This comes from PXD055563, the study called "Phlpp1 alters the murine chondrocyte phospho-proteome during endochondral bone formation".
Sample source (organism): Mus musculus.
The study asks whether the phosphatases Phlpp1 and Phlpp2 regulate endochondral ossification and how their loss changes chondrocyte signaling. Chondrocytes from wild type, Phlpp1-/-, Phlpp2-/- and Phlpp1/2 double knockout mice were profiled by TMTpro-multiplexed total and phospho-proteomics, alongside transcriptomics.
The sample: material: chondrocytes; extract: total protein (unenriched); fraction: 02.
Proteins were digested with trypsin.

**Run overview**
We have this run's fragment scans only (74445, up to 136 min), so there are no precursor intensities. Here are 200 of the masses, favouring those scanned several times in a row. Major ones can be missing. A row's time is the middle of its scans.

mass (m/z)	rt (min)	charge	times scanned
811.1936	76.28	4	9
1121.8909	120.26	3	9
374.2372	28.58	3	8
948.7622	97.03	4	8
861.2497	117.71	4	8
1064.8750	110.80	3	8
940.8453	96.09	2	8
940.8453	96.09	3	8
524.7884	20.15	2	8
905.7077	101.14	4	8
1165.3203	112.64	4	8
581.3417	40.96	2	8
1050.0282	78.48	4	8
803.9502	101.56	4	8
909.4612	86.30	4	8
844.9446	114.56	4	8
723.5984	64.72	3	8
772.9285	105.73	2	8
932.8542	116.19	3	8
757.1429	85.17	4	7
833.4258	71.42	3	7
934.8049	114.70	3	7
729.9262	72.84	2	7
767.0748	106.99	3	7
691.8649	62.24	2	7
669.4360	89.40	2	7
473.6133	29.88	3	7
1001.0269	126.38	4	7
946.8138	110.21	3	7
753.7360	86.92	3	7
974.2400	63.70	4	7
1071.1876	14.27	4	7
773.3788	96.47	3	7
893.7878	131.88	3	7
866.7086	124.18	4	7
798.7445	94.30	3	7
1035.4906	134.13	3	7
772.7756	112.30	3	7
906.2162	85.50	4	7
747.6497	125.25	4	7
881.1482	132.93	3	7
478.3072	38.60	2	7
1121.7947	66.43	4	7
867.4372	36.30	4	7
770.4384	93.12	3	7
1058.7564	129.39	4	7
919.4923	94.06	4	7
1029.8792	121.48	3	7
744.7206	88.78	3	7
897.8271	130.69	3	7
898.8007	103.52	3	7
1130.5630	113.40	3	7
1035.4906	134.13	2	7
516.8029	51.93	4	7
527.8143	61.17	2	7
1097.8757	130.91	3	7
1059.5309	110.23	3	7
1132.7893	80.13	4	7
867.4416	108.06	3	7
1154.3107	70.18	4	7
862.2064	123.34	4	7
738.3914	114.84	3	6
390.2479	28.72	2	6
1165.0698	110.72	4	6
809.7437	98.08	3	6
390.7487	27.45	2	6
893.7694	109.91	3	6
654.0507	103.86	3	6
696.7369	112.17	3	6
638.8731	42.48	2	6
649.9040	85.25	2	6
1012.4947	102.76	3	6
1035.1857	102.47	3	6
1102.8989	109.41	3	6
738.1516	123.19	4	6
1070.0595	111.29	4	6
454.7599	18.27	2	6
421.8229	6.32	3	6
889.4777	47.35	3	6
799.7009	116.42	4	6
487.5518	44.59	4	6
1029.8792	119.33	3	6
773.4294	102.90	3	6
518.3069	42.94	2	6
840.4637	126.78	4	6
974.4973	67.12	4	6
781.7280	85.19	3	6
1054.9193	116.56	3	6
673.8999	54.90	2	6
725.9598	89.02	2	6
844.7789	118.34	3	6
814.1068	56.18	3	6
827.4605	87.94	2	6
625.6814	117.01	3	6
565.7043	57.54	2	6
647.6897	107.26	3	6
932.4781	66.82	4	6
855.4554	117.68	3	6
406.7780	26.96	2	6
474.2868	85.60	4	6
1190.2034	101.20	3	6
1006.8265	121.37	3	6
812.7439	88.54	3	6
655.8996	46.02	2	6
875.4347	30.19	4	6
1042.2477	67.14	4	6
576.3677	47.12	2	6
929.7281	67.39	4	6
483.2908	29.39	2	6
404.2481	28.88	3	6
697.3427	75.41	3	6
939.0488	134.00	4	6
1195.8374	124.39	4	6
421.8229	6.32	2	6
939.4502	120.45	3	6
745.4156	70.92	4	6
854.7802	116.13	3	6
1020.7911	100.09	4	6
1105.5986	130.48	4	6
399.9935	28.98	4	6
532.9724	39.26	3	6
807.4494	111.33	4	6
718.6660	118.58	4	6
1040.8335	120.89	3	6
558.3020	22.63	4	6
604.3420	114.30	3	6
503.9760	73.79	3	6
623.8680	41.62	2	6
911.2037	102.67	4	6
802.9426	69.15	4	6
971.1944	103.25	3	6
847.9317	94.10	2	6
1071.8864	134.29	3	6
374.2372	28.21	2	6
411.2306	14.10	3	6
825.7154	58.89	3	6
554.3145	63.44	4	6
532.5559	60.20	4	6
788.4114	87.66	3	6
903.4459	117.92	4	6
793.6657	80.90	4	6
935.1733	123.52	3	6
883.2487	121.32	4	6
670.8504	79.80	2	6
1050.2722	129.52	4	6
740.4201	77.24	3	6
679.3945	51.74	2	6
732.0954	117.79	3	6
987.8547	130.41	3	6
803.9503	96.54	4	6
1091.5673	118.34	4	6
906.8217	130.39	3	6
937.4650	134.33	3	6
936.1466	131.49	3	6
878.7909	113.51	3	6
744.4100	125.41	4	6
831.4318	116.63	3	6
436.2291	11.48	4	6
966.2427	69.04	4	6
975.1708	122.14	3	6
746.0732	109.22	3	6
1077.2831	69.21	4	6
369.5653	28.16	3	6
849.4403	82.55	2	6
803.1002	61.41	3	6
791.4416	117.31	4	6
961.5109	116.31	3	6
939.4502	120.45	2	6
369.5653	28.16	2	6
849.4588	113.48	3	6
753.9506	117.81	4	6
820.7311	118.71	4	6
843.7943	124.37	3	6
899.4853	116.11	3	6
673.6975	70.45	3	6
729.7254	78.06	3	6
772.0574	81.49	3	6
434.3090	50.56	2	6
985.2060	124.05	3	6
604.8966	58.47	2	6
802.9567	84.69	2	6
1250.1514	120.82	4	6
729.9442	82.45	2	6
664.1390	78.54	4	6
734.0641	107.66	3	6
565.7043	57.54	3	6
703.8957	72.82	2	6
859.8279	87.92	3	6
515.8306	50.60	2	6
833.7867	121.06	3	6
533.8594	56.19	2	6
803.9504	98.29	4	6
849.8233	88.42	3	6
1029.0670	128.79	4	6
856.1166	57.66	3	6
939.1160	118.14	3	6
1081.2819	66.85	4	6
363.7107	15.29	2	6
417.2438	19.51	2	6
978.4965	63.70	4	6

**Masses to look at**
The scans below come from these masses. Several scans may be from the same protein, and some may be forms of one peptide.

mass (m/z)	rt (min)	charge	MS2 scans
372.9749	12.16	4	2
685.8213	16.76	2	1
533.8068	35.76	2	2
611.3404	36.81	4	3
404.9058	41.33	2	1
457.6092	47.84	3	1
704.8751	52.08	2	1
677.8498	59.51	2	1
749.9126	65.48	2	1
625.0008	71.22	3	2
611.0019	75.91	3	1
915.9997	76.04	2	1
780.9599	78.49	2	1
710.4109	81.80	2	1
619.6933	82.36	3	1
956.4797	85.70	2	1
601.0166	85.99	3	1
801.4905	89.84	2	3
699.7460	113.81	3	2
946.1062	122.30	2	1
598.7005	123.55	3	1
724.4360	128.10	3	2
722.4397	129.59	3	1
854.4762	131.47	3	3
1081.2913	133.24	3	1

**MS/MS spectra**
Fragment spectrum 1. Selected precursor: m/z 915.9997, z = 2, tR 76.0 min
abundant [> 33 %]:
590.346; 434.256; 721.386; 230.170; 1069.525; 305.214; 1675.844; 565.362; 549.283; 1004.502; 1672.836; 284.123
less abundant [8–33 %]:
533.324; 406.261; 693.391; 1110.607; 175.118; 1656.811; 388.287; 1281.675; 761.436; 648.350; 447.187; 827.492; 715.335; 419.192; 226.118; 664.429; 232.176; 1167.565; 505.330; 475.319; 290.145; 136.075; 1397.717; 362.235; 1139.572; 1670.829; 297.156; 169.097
Putative peptide: [+304.2071]-EVGMPADYVNK[+304.2071] (confidence 99%)
Source protein: Cullin-5 (Cul5, Q9D5V5)
Marked peaks:
  565.362 y2
  664.429 y3
  827.492 y4
  1110.607 y7
  434.256 b1
  533.324 b2
  590.346 b3
  721.386 b4
  1004.502 b7
  1167.565 b8
  406.261 a1
  505.330 a2
  693.391 a4
  1139.572 a8
  169.097 internal PA
  284.123 internal PAD
  447.187 internal PADY
  136.075 Imm-Y
  305.214 cleaved tag

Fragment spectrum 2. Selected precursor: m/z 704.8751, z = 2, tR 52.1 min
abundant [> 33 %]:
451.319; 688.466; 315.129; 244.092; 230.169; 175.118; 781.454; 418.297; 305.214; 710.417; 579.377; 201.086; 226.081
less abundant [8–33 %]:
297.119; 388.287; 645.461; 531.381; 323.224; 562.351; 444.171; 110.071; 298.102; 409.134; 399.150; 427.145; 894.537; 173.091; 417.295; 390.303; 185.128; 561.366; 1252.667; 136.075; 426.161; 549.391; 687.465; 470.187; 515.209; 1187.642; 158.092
Putative peptide: AENEALAMQK[+304.2071] (confidence 99%)
Source protein: B-cell receptor-associated protein 31 (Bcap31, Q61335)
Marked peaks:
  451.319 y1
  579.377 y2
  710.417 y3
  781.454 y4
  894.537 y5
  201.086 b2
  315.129 b3
  444.171 b4
  515.209 b5
  561.366 y2-18
  562.351 y2-17
  297.119 b3-18
  298.102 b3-17
  426.161 b4-18
  427.145 b4-17
  173.091 a2
  185.128 internal AL
  226.081 internal EN-18
  244.092 internal EN
  305.214 cleaved tag

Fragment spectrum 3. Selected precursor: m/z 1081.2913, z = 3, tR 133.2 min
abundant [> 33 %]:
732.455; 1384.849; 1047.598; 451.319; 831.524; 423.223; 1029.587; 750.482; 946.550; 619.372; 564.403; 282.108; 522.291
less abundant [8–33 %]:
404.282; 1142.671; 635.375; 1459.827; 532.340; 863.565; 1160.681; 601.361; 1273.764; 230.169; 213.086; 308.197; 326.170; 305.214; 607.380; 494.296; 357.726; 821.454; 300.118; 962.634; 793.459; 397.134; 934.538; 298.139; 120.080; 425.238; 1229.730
Putative peptide: [+304.2071]-VQSLVDTILADPDSVPPIDVLWIK[+304.2071] (confidence 99%)
Source protein: Sulfiredoxin-1 (Srxn1, Q9D975)
Marked peaks:
  451.319 y1
  564.403 y2
  750.482 y3
  863.565 y4
  962.634 y5
  1384.849 y9
  404.282 b1
  532.340 b2
  619.372 b3
  732.455 b4
  831.524 b5
  946.550 b6
  1047.598 b7
  1160.681 b8
  1273.764 b9
  1459.827 b11
  601.361 b3-18
  1029.587 b7-18
  1142.671 b8-18
  213.086 internal DP
  282.108 internal PDS-18
  300.118 internal PDS
  308.197 internal PPI
  326.170 internal PID
  423.223 internal PPID
  425.238 internal PIDV
  522.291 internal PPIDV
  635.375 internal PPIDVL
  305.214 cleaved tag

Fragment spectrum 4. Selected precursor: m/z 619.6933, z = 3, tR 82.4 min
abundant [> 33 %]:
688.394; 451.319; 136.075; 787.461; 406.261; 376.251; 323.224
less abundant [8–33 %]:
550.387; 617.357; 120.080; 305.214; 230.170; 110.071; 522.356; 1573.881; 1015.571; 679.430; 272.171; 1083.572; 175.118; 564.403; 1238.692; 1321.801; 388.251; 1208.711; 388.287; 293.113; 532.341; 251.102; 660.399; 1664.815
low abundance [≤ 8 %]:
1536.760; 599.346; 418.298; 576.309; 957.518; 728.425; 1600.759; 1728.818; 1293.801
Putative peptide: [+304.2071]-APSGAVLDYEVK[+304.2071] (confidence 99%)
Source protein: Ephrin type-B receptor 4 (Ephb4, P54761)
Marked peaks:
  451.319 y1
  550.387 y2
  679.430 y3
  957.518 y5
  376.251 b1
  617.357 b4
  688.394 b5
  787.461 b6
  1015.571 b8
  599.346 b4-18
  532.341 a3
  660.399 a5
  293.113 internal YE
  136.075 Imm-Y
  305.214 cleaved tag

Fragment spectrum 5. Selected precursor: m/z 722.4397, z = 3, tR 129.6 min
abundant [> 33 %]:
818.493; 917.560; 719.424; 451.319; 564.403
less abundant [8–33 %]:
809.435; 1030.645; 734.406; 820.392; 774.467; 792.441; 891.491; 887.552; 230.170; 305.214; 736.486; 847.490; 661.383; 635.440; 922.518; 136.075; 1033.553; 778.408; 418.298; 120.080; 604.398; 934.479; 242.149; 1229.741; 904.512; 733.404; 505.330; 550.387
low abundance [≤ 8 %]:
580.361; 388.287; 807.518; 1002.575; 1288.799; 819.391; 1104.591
Putative peptide: [+304.2071]-SLVDVVLQAEATALK[+304.2071] (confidence 98%)
Source protein: DIS3-like exonuclease 2 (Dis3l2, Q8CI75)
Marked peaks:
  451.319 y1
  564.403 y2
  635.440 y3
  736.486 y4
  807.518 y5
  505.330 b2
  604.398 b3
  719.424 b4
  818.493 b5
  917.560 b6
  1030.645 b7
  1229.741 b9
  242.149 internal LQ
  305.214 cleaved tag

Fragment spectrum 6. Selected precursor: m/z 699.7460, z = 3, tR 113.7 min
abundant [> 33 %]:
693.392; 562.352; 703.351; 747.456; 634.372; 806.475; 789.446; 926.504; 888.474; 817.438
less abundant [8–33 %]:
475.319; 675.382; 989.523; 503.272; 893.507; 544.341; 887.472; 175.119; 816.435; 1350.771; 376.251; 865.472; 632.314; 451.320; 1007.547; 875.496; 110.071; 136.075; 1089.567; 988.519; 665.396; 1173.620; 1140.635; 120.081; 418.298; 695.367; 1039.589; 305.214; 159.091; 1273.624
Putative peptide: [+304.2071]-LSEIPLTLHSVSELVR (confidence 99%)
Source protein: Tyrosine-protein kinase BAZ1B (Baz1b, Q9Z277)
Marked peaks:
  175.119 y1
  789.446 y7
  926.504 y8
  1039.589 y9
  1140.635 y10
  1350.771 y12
  418.298 b1
  634.372 b3
  747.456 b4
  110.071 Imm-H
  305.214 cleaved tag

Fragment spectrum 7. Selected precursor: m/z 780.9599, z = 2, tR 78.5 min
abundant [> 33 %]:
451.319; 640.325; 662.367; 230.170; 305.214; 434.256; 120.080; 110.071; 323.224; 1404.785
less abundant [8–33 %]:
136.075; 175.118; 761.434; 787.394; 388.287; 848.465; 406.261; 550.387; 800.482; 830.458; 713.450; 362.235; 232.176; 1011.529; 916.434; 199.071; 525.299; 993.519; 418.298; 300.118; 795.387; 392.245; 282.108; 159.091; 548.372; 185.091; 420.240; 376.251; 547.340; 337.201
Putative peptide: [+304.2071]-EIDVSYVK[+304.2071] (confidence 99%)
Source protein: Ephrin type-B receptor 4 (Ephb4, P54761)
Marked peaks:
  451.319 y1
  550.387 y2
  713.450 y3
  800.482 y4
  434.256 b1
  547.340 b2
  662.367 b3
  761.434 b4
  848.465 b5
  1011.529 b6
  830.458 b5-18
  993.519 b6-18
  406.261 a1
  136.075 Imm-Y
  305.214 cleaved tag

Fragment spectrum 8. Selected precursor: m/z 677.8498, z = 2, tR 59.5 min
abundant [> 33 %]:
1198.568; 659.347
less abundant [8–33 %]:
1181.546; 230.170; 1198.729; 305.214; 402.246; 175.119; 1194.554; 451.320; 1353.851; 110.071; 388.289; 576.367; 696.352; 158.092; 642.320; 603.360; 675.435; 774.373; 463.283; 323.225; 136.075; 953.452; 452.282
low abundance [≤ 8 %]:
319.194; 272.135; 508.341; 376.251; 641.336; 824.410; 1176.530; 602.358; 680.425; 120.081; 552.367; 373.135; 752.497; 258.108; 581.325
Putative peptide: [+304.2071]-FEDQELGGR (confidence 99%)
Source protein: Tyrosine-protein kinase BAZ1B (Baz1b, Q9Z277)
Marked peaks:
  175.119 y1
  402.246 y4
  659.347 y6
  774.373 y7
  452.282 b1
  581.325 b2
  696.352 b3
  824.410 b4
  953.452 b5
  158.092 y1-17
  272.135 y3-17
  641.336 y6-18
  642.320 y6-17
  373.135 internal EDQ
  120.081 Imm-F
  305.214 cleaved tag

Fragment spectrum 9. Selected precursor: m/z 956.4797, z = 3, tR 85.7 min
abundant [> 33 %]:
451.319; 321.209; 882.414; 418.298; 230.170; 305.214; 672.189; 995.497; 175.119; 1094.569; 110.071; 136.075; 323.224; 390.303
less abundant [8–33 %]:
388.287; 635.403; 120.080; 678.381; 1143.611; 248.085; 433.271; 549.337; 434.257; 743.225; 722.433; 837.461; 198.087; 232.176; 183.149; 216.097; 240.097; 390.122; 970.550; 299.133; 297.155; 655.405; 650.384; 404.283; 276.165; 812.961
Putative peptide: [+304.2071]-EFGEDLVEQNSSYVQDSPSK[+304.2071] with an M+1 precursor (confidence 90%)
Source protein: mRNA cap guanine-N(7) methyltransferase (Rnmt, Q9D0L8)
Marked peaks:
  451.319 y1
  635.403 y3
  722.433 y4
  837.461 y5
  434.257 b1
  882.414 b5
  995.497 b6
  1094.569 b7
  120.080 Imm-F
  136.075 Imm-Y
  305.214 cleaved tag

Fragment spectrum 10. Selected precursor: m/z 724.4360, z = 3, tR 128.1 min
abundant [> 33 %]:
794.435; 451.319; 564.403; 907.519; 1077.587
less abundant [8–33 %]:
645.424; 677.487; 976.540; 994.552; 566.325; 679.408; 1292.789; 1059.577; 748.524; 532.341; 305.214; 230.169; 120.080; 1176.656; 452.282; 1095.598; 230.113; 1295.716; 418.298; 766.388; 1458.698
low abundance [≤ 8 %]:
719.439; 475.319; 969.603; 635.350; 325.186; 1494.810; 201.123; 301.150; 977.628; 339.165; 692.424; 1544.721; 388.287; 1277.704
Putative peptide: [+304.2071]-FNLDLSTVTQALLK[+304.2071] (confidence 99%)
Source protein: Telomeric repeat-binding factor 2-interacting protein 1 (Terf2ip, Q91VL8)
Marked peaks:
  451.319 y1
  564.403 y2
  677.487 y3
  748.524 y4
  977.628 y6
  452.282 b1
  566.325 b2
  679.408 b3
  794.435 b4
  907.519 b5
  994.552 b6
  1095.598 b7
  1295.716 b9
  1494.810 b11
  976.540 b6-18
  1077.587 b7-18
  1176.656 b8-18
  1277.704 b9-18
  201.123 internal LS
  230.113 internal TQ
  301.150 internal TQA
  120.080 Imm-F
  305.214 cleaved tag

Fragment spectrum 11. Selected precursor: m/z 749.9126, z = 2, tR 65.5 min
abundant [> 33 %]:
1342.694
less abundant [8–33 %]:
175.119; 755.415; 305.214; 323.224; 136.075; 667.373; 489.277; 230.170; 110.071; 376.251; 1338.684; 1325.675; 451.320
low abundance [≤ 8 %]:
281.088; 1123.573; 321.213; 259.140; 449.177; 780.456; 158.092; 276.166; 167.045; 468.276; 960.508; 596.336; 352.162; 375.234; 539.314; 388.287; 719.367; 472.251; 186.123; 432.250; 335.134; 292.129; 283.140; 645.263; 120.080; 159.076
Putative peptide: [+304.2071]-AYGALTENVTR (confidence 99%)
Source protein: Mitogen-activated protein kinase kinase kinase 2 (Map3k2, Q61083)
Marked peaks:
  175.119 y1
  276.166 y2
  375.234 y3
  489.277 y4
  719.367 y6
  960.508 y9
  1123.573 y10
  376.251 b1
  539.314 b2
  596.336 b3
  667.373 b4
  780.456 b5
  158.092 y1-17
  259.140 y2-17
  472.251 y4-17
  292.129 internal YGA
  136.075 Imm-Y
  305.214 cleaved tag

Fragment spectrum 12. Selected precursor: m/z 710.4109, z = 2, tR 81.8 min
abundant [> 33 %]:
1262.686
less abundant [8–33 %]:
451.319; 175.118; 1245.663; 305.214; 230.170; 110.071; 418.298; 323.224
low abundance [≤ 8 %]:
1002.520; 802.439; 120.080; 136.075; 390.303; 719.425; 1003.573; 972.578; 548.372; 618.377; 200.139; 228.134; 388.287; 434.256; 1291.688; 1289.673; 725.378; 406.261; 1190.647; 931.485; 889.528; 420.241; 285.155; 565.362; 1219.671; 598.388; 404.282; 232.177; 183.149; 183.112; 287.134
Putative peptide: [+304.2071]-IAETLGNIER (confidence 99%)
Source protein: Cdc42-interacting protein 4 (Trip10, Q8CJ53)
Marked peaks:
  175.118 y1
  802.439 y7
  931.485 y8
  1002.520 y9
  418.298 b1
  618.377 b3
  719.425 b4
  889.528 b6
  1003.573 b7
  287.134 y2-17
  390.303 a1
  285.155 internal LGN
  305.214 cleaved tag

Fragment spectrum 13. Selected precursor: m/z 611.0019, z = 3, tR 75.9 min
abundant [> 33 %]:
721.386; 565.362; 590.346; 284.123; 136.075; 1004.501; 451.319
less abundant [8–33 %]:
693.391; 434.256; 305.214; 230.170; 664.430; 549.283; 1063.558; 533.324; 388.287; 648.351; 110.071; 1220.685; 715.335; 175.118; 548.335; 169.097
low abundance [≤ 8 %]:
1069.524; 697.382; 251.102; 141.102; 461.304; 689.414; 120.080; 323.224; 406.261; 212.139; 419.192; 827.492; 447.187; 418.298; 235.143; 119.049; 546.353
The same neutral mass as scan 1, in a different charge state and at about the same time. Recurring here: scan 1's b1, b2, b3, b4, b7, y2, y3 and y4.
Putative peptide: [+304.2071]-EVGMPADYVNK[+304.2071] (confidence 99%)
Source protein: Cullin-5 (Cul5, Q9D5V5)
Marked peaks:
  451.319 y1
  565.362 y2
  664.430 y3
  827.492 y4
  434.256 b1
  533.324 b2
  590.346 b3
  721.386 b4
  1004.501 b7
  548.335 y2-17
  406.261 a1
  693.391 a4
  141.102 internal PA-28
  169.097 internal PA
  284.123 internal PAD
  447.187 internal PADY
  136.075 Imm-Y
  305.214 cleaved tag

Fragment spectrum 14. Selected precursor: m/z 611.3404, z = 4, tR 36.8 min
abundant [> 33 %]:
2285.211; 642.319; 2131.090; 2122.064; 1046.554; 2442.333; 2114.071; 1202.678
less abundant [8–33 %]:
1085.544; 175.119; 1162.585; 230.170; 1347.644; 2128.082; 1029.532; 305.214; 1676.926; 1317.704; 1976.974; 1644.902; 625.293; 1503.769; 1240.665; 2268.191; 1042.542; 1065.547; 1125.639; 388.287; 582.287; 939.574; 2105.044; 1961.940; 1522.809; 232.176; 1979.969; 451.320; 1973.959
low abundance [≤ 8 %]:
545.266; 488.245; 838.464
Putative peptide: [+304.2071]-SK[+304.2071]DADDQK[+304.2071]PGPSER (confidence 99%)
Source protein: Scaffold attachment factor B1 (Safb, D3YXK2)
Marked peaks:
  175.119 y1
  488.245 y4
  545.266 y5
  642.319 y6
  1202.678 y8
  1317.704 y9
  1503.769 y11
  939.574 b3
  1125.639 b5
  1240.665 b6
  625.293 y6-17
  2442.333 precursor
  305.214 cleaved tag

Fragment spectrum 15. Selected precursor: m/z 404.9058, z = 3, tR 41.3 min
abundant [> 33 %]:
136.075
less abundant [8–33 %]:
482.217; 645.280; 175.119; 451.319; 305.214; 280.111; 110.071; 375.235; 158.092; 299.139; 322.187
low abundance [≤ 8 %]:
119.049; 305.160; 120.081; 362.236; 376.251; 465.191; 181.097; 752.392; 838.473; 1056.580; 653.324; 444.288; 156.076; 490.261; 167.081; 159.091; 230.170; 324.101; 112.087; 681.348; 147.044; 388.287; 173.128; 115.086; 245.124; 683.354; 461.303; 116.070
Putative peptide: [+304.2071]-RVYDISR (confidence 50%); or [+304.2071]-RVYDLSR (confidence 50%)
Source protein: Fatty acid desaturase 3 (Fads3, Q9JJE7) (or a close relative)
Marked peaks under the best match:
  175.119 y1
  375.235 y3
  490.261 y4
  653.324 y5
  752.392 y6
  838.473 b4
  158.092 y1-17
  245.124 y2-17
  112.087 Imm-R-17
  136.075 Imm-Y
  305.214 cleaved tag

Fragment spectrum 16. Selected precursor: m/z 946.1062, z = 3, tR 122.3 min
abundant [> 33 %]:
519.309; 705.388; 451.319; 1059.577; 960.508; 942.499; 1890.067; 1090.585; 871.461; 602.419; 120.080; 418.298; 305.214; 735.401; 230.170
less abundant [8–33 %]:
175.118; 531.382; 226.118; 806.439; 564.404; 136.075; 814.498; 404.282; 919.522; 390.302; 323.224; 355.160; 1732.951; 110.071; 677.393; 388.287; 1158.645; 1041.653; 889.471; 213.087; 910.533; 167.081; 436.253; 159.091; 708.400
Putative peptide: [+304.2071]-ILAPDM[+15.9949]FTESDDMFAAYFDSAR with an M+3 precursor (confidence 30%); or [+304.2071]-ILAPDMFTESDDM[+15.9949]FAAYFDSAR with an M+3 precursor (confidence 30%)
Source protein: Serine/threonine-protein kinase PRP4 homolog (Prp4k, Q61136), if the peptide is right
Marked peaks under the best match:
  175.118 y1
  418.298 b1
  531.382 b2
  602.419 b3
  814.498 b5
  1090.585 b7-18
  390.302 a1
  120.080 Imm-F
  136.075 Imm-Y
  305.214 cleaved tag

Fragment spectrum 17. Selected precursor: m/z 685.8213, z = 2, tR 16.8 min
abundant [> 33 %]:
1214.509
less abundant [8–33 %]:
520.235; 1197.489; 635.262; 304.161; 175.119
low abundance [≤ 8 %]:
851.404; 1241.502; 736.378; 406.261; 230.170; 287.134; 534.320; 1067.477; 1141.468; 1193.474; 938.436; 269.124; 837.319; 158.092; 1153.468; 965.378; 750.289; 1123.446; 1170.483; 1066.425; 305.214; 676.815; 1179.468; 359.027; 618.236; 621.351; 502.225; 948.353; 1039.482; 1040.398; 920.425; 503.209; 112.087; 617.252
Putative peptide: [+304.2071]-TQSDDSEER (confidence 99%)
Source protein: DDB1- and CUL4-associated factor 5 (Dcaf5, Q80T85)
Marked peaks:
  175.119 y1
  304.161 y2
  520.235 y4
  635.262 y5
  750.289 y6
  837.319 y7
  965.378 y8
  406.261 b1
  534.320 b2
  621.351 b3
  736.378 b4
  851.404 b5
  938.436 b6
  1067.477 b7
  158.092 y1-17
  287.134 y2-17
  502.225 y4-18
  503.209 y4-17
  617.252 y5-18
  618.236 y5-17
  948.353 y8-17
  920.425 b6-18
  1039.482 a7
  676.815 precursor-18^2+
  112.087 Imm-R-17
  305.214 cleaved tag

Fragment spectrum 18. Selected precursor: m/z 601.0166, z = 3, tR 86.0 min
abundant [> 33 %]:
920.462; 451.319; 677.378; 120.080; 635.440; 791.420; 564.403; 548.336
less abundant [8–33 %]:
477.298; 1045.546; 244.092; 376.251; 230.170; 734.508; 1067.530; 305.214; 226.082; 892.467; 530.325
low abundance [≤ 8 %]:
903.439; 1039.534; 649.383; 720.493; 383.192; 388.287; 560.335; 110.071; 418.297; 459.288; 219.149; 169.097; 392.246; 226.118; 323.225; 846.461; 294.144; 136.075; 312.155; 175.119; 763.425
Putative peptide: [+304.2071]-ATAENEFVALK[+304.2071] (confidence 95%); or [+304.2071]-TAAENEFVALK[+304.2071] (confidence 5%)
Marked peaks under the best match:
  451.319 y1
  564.403 y2
  635.440 y3
  734.508 y4
  376.251 b1
  477.298 b2
  548.336 b3
  677.378 b4
  791.420 b5
  920.462 b6
  1067.530 b7
  459.288 b2-18
  530.325 b3-18
  903.439 b6-17
  649.383 a4
  763.425 a5
  892.467 a6
  1039.534 a7
  226.082 internal EN-18
  244.092 internal EN
  120.080 Imm-F
  305.214 cleaved tag

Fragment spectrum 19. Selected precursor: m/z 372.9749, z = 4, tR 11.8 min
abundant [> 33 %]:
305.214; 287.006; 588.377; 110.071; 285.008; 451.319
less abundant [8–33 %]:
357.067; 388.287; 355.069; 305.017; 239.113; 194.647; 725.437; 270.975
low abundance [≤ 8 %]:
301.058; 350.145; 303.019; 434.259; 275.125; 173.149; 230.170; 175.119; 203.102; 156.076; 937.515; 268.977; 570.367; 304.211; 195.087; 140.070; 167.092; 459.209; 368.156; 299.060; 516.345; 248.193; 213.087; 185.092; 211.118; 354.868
Putative peptide: unidentified

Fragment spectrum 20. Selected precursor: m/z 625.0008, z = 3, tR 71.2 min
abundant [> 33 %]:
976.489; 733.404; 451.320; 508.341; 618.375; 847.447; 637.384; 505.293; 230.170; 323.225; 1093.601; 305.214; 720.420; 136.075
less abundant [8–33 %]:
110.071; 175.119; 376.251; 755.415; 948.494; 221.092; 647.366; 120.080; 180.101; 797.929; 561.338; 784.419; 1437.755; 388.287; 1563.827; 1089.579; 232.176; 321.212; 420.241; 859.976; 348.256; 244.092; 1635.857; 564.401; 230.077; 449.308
Putative peptide: [+304.2071]-AELDNELM[+15.9949]EGK[+304.2071] (confidence 99%)
Source protein: Serine/threonine-protein kinase PRP4 homolog (Prp4k, Q61136)
Marked peaks:
  451.320 y1
  508.341 y2
  637.384 y3
  784.419 y4
  376.251 b1
  505.293 b2
  618.375 b3
  733.404 b4
  847.447 b5
  976.489 b6
  1089.579 b7
  720.420 y4-64
  348.256 a1
  948.494 a6
  230.077 internal DN
  244.092 internal NE
  305.214 cleaved tag

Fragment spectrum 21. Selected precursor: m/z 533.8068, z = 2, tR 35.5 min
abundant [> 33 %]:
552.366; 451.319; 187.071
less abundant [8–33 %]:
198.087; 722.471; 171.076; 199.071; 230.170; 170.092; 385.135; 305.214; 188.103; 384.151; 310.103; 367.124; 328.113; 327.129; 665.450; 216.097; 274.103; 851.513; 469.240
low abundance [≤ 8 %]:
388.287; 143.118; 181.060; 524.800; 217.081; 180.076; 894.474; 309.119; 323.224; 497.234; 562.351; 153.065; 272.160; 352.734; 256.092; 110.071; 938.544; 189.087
Putative peptide: QSEGLTK[+304.2071] (confidence 99%)
Source protein: B-cell receptor-associated protein 31 (Bcap31, Q61335)
Marked peaks:
  451.319 y1
  552.366 y2
  665.450 y3
  722.471 y4
  851.513 y5
  938.544 y6
  216.097 b2
  352.734 y4-18^2+
  198.087 b2-18
  199.071 b2-17
  327.129 b3-18
  328.113 b3-17
  384.151 b4-18
  385.135 b4-17
  497.234 b5-18
  188.103 a2
  524.800 precursor-18^2+
  187.071 internal EG
  189.087 internal SE-28
  217.081 internal SE
  256.092 internal SEG-18
  272.160 internal GLT
  274.103 internal SEG
  305.214 cleaved tag

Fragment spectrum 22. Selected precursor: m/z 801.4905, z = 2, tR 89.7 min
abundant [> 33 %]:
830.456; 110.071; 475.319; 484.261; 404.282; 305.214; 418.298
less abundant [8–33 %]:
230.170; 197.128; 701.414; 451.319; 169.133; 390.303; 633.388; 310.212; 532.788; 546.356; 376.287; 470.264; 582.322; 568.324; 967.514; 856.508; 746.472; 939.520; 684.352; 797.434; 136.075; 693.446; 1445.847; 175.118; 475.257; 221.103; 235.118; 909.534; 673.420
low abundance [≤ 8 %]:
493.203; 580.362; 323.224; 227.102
Putative peptide: [+304.2071]-IQSIYLEK[+304.2071] (confidence 99%)
Source protein: U3 small nucleolar RNA-associated protein 18 homolog (Utp18, Q5SSI6)
Marked peaks:
  451.319 y1
  580.362 y2
  693.446 y3
  856.508 y4
  418.298 b1
  546.356 b2
  633.388 b3
  746.472 b4
  909.534 b5
  390.303 a1
  136.075 Imm-Y
  305.214 cleaved tag

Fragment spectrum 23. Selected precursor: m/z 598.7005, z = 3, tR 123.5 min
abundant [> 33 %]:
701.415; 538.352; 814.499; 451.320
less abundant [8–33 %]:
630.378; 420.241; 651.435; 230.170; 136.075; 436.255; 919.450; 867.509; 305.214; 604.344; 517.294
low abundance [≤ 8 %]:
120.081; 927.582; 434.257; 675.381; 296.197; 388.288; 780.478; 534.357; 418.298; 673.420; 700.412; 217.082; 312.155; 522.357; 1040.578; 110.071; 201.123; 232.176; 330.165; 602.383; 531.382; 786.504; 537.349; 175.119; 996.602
Putative peptide: [+304.2071]-DPLAILSEISK[+304.2071] (confidence 99%)
Source protein: Cdc42-interacting protein 4 (Trip10, Q8CJ53)
Marked peaks:
  451.320 y1
  538.352 y2
  651.435 y3
  780.478 y4
  867.509 y5
  434.257 y5^2+
  420.241 b1
  517.294 b2
  630.378 b3
  701.415 b4
  814.499 b5
  927.582 b6
  996.602 b7-18
  602.383 a3
  673.420 a4
  786.504 a5
  201.123 internal LS
  217.082 internal SE
  312.155 internal LSE-18
  330.165 internal LSE
  305.214 cleaved tag

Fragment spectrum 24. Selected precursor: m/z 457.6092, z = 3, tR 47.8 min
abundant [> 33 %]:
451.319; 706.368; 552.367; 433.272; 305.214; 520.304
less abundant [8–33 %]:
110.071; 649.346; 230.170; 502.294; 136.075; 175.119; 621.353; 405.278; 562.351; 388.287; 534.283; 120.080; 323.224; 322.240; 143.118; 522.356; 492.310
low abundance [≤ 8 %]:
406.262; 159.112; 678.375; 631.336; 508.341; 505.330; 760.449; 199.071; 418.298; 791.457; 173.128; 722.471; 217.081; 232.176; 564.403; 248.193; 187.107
Compared with scan 21, the neutral mass is about 304.21 Da heavier. Shared peaks include that scan's y1, y2 and y4. Shifted by that mass: that scan's b2 to 520.304.
Putative peptide: [+304.2071]-QSEGLTK[+304.2071] (confidence 99%)
Source protein: B-cell receptor-associated protein 31 (Bcap31, Q61335)
Marked peaks:
  451.319 y1
  552.367 y2
  722.471 y4
  433.272 b1
  520.304 b2
  649.346 b3
  706.368 b4
  502.294 b2-18
  631.336 b3-18
  405.278 a1
  492.310 a2
  621.353 a3
  678.375 a4
  199.071 internal SE-18
  217.081 internal SE
  305.214 cleaved tag

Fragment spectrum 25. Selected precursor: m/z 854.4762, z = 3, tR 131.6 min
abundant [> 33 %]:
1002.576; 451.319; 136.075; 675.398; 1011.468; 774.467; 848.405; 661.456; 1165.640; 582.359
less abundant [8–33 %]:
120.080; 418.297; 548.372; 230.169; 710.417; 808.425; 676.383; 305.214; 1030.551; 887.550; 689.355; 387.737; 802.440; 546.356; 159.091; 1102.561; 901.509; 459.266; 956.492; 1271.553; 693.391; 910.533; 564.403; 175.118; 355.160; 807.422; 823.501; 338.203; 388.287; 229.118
Putative peptide: [+304.2071]-LQEVLDYLTNSASLQMK[+304.2071] (confidence 99%)
Source protein: NEDD8-activating enzyme E1 catalytic subunit (Uba3, Q8C878)
Marked peaks:
  451.319 y1
  582.359 y2
  710.417 y3
  823.501 y4
  910.533 y5
  418.297 b1
  546.356 b2
  675.398 b3
  774.467 b4
  887.550 b5
  1002.576 b6
  1165.640 b7
  693.391 y3-17
  229.118 internal EV
  136.075 Imm-Y
  305.214 cleaved tag

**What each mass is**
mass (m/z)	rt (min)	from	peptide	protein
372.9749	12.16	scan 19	unlabelled	-
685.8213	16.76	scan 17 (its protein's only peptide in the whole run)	[+304.2071]-TQSDDSEER	Dcaf5 (rests on one peptide)
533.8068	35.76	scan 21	QSEGLTK[+304.2071]	Bcap31
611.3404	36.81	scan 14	[+304.2071]-SK[+304.2071]DADDQK[+304.2071]PGPSER	Safb
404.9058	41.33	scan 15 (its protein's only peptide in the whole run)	[+304.2071]-RVYDISR (I or L uncertain)	Fads3 (or a close relative) (rests on one peptide)
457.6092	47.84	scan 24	[+304.2071]-QSEGLTK[+304.2071]	Bcap31
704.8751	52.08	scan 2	AENEALAMQK[+304.2071]	Bcap31
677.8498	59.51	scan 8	[+304.2071]-FEDQELGGR	Baz1b
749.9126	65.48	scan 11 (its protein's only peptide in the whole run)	[+304.2071]-AYGALTENVTR	Map3k2 (rests on one peptide)
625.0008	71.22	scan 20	[+304.2071]-AELDNELM[+15.9949]EGK[+304.2071]	Prp4k
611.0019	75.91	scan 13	[+304.2071]-EVGMPADYVNK[+304.2071]	Cul5
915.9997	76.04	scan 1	[+304.2071]-EVGMPADYVNK[+304.2071]	Cul5
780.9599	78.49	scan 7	[+304.2071]-EIDVSYVK[+304.2071]	Ephb4
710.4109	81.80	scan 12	[+304.2071]-IAETLGNIER	Trip10
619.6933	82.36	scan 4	[+304.2071]-APSGAVLDYEVK[+304.2071]	Ephb4
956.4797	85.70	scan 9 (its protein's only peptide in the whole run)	[+304.2071]-EFGEDLVEQNSSYVQDSPSK[+304.2071] with an M+1 precursor	Rnmt (rests on one peptide)
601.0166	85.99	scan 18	[+304.2071]-ATAENEFVALK[+304.2071]	-
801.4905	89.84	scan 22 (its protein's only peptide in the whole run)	[+304.2071]-IQSIYLEK[+304.2071]	Utp18 (rests on one peptide)
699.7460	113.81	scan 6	[+304.2071]-LSEIPLTLHSVSELVR	Baz1b
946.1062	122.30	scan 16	[+304.2071]-ILAPDM[+15.9949]FTESDDMFAAYFDSAR with an M+3 precursor (only a guess)	Prp4k, if the peptide is right
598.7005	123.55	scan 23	[+304.2071]-DPLAILSEISK[+304.2071]	Trip10
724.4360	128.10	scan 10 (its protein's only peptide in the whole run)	[+304.2071]-FNLDLSTVTQALLK[+304.2071]	Terf2ip (rests on one peptide)
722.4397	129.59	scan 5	[+304.2071]-SLVDVVLQAEATALK[+304.2071]	Dis3l2
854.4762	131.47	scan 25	[+304.2071]-LQEVLDYLTNSASLQMK[+304.2071]	Uba3
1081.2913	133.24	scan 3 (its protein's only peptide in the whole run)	[+304.2071]-VQSLVDTILADPDSVPPIDVLWIK[+304.2071]	Srxn1 (rests on one peptide)

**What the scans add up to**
- Scans 2, 21 and 24: 2 peptides of B-cell receptor-associated protein 31 (Bcap31, Q61335). These scans cover residues 204-220 of its 245 residues.
- Scans 4 and 7: 2 peptides of Ephrin type-B receptor 4 (Ephb4, P54761). These scans cover residues 459-470 and 609-616 of its 987 residues.
- Scans 6 and 8: 2 peptides of Tyrosine-protein kinase BAZ1B (Baz1b, Q9Z277). These scans cover residues 581-589 and 679-694 of its 1479 residues.
- Scans 12 and 23: 2 peptides of Cdc42-interacting protein 4 (Trip10, Q8CJ53). These scans cover residues 357-367 and 447-456 of its 603 residues.